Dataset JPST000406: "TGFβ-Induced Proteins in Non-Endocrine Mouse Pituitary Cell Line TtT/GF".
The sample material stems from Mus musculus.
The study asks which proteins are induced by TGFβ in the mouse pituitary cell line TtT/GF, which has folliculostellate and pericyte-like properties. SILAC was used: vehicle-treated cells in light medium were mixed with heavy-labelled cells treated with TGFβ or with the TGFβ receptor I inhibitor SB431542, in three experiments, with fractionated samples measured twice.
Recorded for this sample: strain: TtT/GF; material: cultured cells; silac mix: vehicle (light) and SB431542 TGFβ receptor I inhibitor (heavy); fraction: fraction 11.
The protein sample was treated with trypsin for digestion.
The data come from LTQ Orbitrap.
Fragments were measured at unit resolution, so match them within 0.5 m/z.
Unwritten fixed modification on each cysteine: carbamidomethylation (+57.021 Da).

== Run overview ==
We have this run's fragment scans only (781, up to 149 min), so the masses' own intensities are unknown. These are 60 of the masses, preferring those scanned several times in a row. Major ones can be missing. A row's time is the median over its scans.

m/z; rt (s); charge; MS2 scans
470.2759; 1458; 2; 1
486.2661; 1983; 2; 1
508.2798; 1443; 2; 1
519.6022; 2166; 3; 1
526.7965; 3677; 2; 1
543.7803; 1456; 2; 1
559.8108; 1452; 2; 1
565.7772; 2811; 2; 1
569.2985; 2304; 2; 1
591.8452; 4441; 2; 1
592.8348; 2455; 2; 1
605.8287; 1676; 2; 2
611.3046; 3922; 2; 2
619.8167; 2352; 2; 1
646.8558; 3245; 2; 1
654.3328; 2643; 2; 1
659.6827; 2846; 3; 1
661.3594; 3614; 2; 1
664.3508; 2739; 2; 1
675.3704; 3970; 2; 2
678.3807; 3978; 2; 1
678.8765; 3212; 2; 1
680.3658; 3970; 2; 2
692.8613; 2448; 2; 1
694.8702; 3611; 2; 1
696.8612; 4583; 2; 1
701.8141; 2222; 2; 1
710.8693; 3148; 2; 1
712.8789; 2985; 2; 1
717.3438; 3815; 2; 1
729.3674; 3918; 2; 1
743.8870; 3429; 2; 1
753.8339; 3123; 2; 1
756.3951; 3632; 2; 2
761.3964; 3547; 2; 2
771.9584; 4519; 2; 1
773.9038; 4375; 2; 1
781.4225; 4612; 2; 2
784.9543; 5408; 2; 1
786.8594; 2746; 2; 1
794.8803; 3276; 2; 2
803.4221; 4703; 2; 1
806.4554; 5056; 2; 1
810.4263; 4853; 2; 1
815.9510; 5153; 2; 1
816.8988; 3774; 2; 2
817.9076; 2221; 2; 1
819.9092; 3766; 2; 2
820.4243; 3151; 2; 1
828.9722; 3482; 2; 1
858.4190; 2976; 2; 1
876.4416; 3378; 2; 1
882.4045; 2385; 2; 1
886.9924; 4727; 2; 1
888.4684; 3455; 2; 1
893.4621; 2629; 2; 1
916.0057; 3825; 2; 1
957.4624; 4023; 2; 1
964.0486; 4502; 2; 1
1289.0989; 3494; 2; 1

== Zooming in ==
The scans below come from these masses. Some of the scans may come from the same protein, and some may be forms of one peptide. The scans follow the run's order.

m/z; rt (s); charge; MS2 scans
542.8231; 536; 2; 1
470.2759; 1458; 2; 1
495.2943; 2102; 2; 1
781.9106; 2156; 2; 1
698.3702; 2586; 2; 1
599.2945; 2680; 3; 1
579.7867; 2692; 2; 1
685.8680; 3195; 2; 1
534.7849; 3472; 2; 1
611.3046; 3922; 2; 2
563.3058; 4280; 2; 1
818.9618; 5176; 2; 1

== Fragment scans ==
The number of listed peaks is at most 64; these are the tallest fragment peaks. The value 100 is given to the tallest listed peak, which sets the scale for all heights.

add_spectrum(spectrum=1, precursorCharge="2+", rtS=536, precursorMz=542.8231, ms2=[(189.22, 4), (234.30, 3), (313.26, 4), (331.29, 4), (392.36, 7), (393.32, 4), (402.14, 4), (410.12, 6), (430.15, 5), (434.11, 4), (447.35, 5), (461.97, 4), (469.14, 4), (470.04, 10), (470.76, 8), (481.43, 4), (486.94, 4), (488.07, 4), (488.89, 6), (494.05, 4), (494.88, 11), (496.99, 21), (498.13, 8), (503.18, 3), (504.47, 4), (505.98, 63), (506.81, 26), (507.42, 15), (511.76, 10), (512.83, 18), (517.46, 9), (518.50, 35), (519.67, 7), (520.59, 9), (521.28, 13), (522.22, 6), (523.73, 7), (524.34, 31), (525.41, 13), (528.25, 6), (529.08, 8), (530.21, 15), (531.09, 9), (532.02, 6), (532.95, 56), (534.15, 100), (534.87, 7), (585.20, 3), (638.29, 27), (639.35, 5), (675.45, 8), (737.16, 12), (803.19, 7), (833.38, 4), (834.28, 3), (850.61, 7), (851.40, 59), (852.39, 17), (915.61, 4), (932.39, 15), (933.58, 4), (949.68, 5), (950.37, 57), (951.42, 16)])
Match: K(+6.02)VNVVEQEK(+6.02) (0.99)
Ions assigned:
410.12 → y3
430.15 → b4-NH3
528.25 → b5-H2O
534.15 → precursor-H2O²⁺
638.29 → y5
639.35 → y5+i
675.45 → b6
737.16 → y6
833.38 → y7-H2O
851.40 → y7
852.39 → y7+i
932.39 → b8
933.58 → b8+i
950.37 → y8
951.42 → y8+i

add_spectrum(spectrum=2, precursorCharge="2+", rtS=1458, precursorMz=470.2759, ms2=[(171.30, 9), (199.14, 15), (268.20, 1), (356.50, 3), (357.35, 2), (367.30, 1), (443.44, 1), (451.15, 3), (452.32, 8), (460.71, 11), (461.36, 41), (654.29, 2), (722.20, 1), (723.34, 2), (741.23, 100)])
Match: VVSSSIVDK(+6.02) (0.99)
Ions assigned:
171.30 → a2
199.14 → b2
367.30 → y3
461.36 → precursor-H2O²⁺
723.34 → y7-H2O
741.23 → y7

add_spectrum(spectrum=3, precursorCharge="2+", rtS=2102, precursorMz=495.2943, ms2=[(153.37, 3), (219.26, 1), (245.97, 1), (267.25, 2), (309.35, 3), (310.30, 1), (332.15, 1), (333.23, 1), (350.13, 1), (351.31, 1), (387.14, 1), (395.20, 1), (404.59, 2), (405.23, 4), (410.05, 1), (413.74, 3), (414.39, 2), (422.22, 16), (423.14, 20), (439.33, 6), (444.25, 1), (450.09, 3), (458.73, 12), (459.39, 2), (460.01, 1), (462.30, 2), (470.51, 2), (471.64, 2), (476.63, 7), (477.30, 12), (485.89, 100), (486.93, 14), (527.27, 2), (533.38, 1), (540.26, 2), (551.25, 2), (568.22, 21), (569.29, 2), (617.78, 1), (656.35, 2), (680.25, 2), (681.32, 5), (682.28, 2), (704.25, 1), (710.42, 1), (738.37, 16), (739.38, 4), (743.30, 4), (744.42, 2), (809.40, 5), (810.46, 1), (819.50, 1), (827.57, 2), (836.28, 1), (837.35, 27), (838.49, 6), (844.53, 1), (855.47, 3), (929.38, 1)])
Match: R(+6.02)FEELGVK(+6.02) (0.99)
Ions assigned:
309.35 → y3
422.22 → y4 or b3-NH3
439.33 → b3
485.89 → precursor-H2O²⁺
568.22 → b4
569.29 → b4+i
681.32 → b5
682.28 → b5+i
738.37 → b6
739.38 → b6+i
837.35 → b7
838.49 → b7+i

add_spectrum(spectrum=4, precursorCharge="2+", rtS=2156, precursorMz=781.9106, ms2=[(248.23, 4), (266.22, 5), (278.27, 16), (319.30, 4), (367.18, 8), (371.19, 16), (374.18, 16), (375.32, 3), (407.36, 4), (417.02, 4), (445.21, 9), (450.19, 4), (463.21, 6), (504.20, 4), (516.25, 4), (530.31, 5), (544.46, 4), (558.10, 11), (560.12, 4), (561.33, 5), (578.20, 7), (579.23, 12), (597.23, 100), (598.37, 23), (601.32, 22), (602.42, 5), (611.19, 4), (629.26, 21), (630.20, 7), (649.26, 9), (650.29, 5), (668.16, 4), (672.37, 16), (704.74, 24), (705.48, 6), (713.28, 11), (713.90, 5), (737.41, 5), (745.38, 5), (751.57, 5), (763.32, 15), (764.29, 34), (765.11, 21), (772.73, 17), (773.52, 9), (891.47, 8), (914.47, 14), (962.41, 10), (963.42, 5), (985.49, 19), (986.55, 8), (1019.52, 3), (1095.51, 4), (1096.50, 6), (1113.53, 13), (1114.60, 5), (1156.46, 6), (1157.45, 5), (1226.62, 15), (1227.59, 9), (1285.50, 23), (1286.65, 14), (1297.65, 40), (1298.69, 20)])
Match: HQALQAEIAGHEPR(+6.02) (0.99)
Ions assigned:
248.23 → b2-H2O
266.22 → b2
278.27 → y2
450.19 → b4
560.12 → b5-H2O
561.33 → b5-NH3
578.20 → b5
601.32 → y5
602.42 → y5+i
649.26 → b6
650.29 → b6+i
672.37 → y6
713.28 → y13²⁺
772.73 → precursor-H2O²⁺
891.47 → b8
914.47 → y8
962.41 → b9
963.42 → b9+i
985.49 → y9
986.55 → y9+i
1019.52 → b10
1095.51 → y10-H2O
1096.50 → y10-NH3
1113.53 → y10
1114.60 → y10+i
1156.46 → b11
1157.45 → b11+i
1226.62 → y11
1227.59 → y11+i
1285.50 → b12
1286.65 → b12+i
1297.65 → y12
1298.69 → y12+i

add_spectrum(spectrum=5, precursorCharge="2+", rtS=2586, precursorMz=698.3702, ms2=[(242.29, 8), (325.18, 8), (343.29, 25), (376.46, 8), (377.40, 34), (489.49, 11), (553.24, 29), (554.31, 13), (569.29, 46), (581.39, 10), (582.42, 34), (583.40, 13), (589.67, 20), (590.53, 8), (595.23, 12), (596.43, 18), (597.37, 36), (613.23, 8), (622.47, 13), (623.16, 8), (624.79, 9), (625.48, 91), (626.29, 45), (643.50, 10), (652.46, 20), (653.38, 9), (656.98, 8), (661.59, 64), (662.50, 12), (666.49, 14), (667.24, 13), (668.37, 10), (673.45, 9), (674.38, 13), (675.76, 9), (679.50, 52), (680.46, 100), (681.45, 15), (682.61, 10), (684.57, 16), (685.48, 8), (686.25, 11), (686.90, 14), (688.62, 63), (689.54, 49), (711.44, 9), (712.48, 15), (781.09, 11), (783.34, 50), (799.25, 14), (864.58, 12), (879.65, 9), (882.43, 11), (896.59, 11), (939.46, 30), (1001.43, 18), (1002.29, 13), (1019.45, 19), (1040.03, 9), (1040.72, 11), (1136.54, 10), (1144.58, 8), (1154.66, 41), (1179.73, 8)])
Match: LQNTGVADGYPVR(+6.02) (0.99)
Ions assigned:
242.29 → b2
377.40 → y3
595.23 → b6-H2O
596.43 → b6-NH3
597.37 → y5
613.23 → b6
666.49 → b7-H2O
684.57 → b7
685.48 → b7+i
712.48 → y6
783.34 → y7
799.25 → b8
864.58 → y8-H2O
882.43 → y8
939.46 → y9
1001.43 → b10-H2O
1002.29 → b10-H2O+i
1019.45 → b10
1040.72 → y10
1136.54 → y11-H2O
1154.66 → y11

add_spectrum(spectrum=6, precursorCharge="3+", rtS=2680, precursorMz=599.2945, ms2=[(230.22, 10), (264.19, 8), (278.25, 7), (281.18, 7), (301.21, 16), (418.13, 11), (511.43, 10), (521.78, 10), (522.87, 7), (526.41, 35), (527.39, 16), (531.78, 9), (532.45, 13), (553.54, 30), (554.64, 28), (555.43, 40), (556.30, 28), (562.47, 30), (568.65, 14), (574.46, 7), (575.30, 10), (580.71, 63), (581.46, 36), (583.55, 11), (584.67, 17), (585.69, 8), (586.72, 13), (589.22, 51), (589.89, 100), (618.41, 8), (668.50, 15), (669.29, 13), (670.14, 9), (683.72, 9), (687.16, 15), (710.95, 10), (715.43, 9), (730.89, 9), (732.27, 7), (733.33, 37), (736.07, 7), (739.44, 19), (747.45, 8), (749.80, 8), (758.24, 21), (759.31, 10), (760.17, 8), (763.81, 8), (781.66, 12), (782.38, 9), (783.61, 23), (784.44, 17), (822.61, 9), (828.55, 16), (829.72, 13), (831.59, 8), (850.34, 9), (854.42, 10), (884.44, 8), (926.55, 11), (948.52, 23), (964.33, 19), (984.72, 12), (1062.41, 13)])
Match: HYEGLSYNVDSLHQK(+6.02) (0.99)
Ions assigned:
264.19 → y2-NH3
278.25 → y7³⁺
281.18 → y2
418.13 → y3
532.45 → b9²⁺
555.43 → y9²⁺
580.71 → b10-H2O²⁺
589.89 → b10²⁺
618.41 → y5
683.72 → y12²⁺
687.16 → b6
733.33 → y6
758.24 → b13²⁺
822.61 → b14²⁺
850.34 → b7
964.33 → b8

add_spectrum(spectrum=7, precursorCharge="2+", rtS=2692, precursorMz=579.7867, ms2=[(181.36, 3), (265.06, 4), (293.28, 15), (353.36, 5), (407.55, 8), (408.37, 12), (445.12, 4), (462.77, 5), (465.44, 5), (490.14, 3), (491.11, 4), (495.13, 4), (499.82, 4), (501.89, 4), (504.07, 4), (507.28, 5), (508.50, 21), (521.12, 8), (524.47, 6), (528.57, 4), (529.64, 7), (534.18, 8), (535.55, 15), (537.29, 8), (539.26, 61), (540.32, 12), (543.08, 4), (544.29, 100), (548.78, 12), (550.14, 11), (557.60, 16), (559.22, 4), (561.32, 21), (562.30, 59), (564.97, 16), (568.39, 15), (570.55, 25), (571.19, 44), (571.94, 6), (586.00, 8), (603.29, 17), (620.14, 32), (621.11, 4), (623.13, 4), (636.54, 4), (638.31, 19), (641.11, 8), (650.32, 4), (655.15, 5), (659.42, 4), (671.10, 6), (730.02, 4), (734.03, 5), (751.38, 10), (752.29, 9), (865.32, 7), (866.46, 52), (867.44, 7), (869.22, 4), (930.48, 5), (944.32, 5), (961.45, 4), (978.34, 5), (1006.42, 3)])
Match: YENNVMNIR(+6.02) (0.99)
Ions assigned:
265.06 → a2
293.28 → b2
408.37 → y3
504.07 → b4-NH3
521.12 → b4
539.26 → y4
540.32 → y4+i
571.19 → precursor-H2O²⁺
603.29 → b5-NH3
620.14 → b5
621.11 → b5+i
638.31 → y5
751.38 → b6
865.32 → b7
866.46 → y7
867.44 → y7+i
961.45 → b8-NH3

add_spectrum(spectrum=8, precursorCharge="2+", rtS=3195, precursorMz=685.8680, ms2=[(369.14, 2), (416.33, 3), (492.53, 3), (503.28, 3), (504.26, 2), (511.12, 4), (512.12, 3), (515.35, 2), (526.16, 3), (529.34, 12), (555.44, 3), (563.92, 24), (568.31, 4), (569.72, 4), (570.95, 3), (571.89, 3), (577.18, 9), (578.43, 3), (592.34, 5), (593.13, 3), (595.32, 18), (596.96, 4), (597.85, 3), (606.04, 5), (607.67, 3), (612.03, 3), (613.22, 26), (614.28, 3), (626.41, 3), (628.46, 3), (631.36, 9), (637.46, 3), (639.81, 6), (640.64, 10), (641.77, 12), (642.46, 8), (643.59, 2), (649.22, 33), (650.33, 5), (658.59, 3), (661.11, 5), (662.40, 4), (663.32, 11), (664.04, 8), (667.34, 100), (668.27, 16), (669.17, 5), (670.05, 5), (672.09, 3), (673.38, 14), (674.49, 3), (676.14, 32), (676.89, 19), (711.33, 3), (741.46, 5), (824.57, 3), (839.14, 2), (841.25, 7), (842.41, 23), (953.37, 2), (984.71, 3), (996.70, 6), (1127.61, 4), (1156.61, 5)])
Match: ITNSLTVLCSEK(+6.02) (0.99)
Ions assigned:
369.14 → y3
416.33 → b4
529.34 → b5 or y4
613.22 → b6-NH3
614.28 → b6-NH3+i
642.46 → y5
643.59 → y5+i
676.89 → precursor-H2O²⁺
741.46 → y6
842.41 → y7 or b8
984.71 → b9-H2O
1156.61 → y10

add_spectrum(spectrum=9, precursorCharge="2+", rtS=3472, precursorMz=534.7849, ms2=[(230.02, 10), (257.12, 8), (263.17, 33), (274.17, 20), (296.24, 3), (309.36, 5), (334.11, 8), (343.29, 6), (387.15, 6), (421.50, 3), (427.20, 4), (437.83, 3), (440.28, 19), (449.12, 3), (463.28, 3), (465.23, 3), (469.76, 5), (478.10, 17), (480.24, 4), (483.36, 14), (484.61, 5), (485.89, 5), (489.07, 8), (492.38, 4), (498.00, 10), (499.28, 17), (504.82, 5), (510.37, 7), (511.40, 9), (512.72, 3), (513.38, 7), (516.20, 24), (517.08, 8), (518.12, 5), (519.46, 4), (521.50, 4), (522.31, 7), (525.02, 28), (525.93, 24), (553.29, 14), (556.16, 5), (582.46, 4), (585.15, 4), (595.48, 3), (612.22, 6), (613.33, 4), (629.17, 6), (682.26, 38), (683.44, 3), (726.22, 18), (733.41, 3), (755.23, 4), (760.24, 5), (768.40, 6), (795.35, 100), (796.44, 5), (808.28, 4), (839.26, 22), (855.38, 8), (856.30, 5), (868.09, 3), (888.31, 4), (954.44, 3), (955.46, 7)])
Match: ICLEIMQR(+6.02) (0.99)
Ions assigned:
274.17 → b2
309.36 → y2
387.15 → b3
440.28 → y3
478.10 → y7²⁺
516.20 → b4
517.08 → b4+i
553.29 → y4
629.17 → b5
682.26 → y5
683.44 → y5+i
760.24 → b6
795.35 → y6
796.44 → y6+i
888.31 → b7
955.46 → y7

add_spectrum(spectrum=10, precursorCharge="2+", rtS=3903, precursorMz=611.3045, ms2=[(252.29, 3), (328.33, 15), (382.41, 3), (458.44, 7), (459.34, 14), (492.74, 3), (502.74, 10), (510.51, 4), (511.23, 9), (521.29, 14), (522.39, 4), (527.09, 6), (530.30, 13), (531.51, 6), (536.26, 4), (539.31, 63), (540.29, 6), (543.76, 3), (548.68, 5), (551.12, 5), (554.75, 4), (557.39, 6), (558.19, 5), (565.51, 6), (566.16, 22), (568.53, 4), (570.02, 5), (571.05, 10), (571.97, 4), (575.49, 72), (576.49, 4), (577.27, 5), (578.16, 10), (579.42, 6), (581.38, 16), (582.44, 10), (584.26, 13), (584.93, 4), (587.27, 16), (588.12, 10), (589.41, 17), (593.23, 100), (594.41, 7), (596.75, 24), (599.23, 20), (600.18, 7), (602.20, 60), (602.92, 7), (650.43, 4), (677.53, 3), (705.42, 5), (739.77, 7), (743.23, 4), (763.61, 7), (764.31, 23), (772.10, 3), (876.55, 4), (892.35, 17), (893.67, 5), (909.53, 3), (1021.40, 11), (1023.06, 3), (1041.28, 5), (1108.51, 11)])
Match: ISEQFSAMFR(+6.02) (0.99)
Ions assigned:
328.33 → y2
459.34 → y3
511.23 → y8²⁺
530.30 → y4
554.75 → y9²⁺
577.27 → a5
587.27 → b5-H2O
599.23 → y5-H2O
602.20 → precursor-H2O²⁺
764.31 → y6
892.35 → y7
1021.40 → y8
1108.51 → y9

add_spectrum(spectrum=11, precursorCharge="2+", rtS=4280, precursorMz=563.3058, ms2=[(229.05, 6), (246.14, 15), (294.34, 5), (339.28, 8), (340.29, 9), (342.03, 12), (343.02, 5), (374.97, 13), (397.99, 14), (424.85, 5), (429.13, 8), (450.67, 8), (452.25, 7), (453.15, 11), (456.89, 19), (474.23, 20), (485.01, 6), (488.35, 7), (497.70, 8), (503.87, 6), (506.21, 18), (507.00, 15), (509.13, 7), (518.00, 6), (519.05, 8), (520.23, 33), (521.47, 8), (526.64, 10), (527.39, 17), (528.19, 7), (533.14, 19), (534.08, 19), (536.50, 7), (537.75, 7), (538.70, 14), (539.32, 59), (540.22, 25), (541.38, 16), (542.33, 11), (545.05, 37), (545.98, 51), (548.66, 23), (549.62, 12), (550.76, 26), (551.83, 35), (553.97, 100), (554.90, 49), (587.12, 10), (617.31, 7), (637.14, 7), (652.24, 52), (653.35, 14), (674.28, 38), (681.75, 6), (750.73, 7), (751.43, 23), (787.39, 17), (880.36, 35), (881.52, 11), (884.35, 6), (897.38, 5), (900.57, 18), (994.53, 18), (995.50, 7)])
Match: MNEVISLWK(+6.02) (0.99)
Ions assigned:
229.05 → b2-NH3
246.14 → b2
339.28 → y2
374.97 → b3
452.25 → y3
474.23 → b4
497.70 → y8²⁺
539.32 → y4
540.22 → y4+i
553.97 → precursor-H2O²⁺
587.12 → b5
652.24 → y5
653.35 → y5+i
674.28 → b6
751.43 → y6
787.39 → b7
880.36 → y7
881.52 → y7+i
994.53 → y8
995.50 → y8+i

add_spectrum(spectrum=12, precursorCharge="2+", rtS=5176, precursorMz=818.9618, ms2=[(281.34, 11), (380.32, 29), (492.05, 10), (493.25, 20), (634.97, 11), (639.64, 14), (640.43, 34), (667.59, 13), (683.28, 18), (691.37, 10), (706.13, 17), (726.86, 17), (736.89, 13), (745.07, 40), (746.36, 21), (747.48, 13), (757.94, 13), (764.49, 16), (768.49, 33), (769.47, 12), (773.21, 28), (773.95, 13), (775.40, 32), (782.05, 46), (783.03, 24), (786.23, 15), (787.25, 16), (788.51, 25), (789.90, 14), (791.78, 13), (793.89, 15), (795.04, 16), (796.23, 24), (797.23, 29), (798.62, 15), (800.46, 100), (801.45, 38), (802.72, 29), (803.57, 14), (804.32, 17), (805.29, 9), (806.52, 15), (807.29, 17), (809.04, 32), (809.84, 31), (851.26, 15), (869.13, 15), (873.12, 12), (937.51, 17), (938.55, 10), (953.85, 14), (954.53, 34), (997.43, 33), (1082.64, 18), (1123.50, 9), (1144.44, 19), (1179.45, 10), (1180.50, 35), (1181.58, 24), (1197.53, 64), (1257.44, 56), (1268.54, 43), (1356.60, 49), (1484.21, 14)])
Match: LAALADQWQFLVQK(+6.02) (0.99)
Ions assigned:
281.34 → y2
380.32 → y3
493.25 → y4
634.97 → y10²⁺
640.43 → y5
683.28 → b7
691.37 → y11²⁺
726.86 → y12²⁺
768.49 → y6
769.47 → y6+i
851.26 → b8-H2O
937.51 → y7-NH3
938.55 → y7-NH3+i
954.53 → y7
997.43 → b9
1082.64 → y8
1144.44 → b10
1197.53 → y9
1257.44 → b11
1268.54 → y10
1356.60 → b12

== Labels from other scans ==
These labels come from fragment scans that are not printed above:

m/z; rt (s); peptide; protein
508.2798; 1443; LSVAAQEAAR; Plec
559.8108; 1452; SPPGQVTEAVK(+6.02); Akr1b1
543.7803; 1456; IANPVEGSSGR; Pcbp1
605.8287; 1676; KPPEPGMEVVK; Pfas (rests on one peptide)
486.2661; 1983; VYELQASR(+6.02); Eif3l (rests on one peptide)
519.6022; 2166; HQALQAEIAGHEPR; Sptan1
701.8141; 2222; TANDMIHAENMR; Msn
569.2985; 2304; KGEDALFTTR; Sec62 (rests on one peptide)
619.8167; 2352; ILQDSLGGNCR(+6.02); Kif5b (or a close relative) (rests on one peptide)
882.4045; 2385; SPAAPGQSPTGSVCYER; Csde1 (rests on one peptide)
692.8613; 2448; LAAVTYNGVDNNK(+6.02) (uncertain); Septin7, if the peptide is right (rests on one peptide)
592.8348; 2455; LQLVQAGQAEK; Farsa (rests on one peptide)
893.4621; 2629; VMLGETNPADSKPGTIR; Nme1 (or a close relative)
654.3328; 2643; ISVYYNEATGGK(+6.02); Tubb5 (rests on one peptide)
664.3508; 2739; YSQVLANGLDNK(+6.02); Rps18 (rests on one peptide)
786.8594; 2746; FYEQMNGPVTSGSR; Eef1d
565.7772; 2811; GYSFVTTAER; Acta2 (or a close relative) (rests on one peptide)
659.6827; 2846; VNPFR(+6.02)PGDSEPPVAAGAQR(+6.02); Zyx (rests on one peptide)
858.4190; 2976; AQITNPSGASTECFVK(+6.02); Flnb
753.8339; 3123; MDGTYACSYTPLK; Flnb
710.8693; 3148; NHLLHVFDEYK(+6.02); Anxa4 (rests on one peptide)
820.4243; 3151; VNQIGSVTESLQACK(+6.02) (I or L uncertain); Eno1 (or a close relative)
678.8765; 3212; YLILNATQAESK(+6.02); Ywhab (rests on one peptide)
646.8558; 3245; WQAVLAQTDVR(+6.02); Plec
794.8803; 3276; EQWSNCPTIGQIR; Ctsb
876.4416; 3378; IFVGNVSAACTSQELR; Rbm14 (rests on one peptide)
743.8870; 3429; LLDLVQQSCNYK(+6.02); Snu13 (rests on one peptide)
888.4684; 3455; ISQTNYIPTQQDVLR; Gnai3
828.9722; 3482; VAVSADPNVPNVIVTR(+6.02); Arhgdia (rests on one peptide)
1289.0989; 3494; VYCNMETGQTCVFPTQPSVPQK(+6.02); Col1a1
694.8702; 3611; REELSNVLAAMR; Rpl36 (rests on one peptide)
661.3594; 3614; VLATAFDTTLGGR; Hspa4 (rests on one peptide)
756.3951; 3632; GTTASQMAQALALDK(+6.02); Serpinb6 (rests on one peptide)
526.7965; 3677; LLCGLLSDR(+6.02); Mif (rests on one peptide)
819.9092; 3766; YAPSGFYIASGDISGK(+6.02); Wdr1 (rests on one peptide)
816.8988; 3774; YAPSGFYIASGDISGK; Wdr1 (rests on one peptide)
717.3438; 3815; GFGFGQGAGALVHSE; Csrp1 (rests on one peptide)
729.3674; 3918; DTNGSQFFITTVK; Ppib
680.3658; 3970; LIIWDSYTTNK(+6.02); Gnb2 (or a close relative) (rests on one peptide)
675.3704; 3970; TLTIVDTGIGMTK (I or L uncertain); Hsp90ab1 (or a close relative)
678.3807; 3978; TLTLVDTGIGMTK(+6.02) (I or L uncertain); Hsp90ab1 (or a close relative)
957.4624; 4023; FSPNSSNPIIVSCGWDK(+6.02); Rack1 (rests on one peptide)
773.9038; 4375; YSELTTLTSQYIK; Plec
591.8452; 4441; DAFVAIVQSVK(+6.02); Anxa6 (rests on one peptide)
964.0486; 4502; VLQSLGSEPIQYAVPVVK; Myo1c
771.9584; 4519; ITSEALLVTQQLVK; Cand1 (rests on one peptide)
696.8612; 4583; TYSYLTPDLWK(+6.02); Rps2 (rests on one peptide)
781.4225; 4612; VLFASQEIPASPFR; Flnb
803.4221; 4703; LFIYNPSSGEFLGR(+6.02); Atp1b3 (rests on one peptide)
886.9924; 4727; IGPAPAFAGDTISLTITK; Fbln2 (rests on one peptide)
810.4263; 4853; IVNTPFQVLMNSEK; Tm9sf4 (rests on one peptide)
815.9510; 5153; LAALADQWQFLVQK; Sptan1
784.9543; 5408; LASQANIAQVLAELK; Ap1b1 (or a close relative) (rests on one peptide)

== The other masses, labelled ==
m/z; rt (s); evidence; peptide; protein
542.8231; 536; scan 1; K(+6.02)VNVVEQEK(+6.02); Eno1
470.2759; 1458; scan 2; VVSSSIVDK(+6.02); Psmc6
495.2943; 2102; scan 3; R(+6.02)FEELGVK(+6.02); Glo1
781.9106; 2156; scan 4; HQALQAEIAGHEPR(+6.02); Sptan1
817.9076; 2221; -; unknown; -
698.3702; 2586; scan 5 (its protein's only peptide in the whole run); LQNTGVADGYPVR(+6.02); Palld (rests on one peptide)
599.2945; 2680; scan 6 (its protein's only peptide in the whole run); HYEGLSYNVDSLHQK(+6.02); Adam10 (rests on one peptide)
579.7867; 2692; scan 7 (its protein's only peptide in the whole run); YENNVMNIR(+6.02); Ppp3ca (or a close relative) (rests on one peptide)
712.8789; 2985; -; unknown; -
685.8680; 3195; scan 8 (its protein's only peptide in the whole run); ITNSLTVLCSEK(+6.02); Eif3j1 (or a close relative) (rests on one peptide)
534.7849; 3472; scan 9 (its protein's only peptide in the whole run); ICLEIMQR(+6.02); Hdlbp (rests on one peptide)
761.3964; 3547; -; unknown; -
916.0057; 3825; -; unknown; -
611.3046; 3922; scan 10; ISEQFSAMFR(+6.02); Tubb6
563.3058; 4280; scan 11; MNEVISLWK(+6.02); Sptan1
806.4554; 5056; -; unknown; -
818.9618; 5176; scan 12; LAALADQWQFLVQK(+6.02); Sptan1

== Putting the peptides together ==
- Scans 4, 11 and 12: 3 peptides of Spectrin alpha chain, non-erythrocytic 1 (Sptan1, P16546). These scans cover residues 653-661, 826-839 and 1633-1646 of its 2472 residues.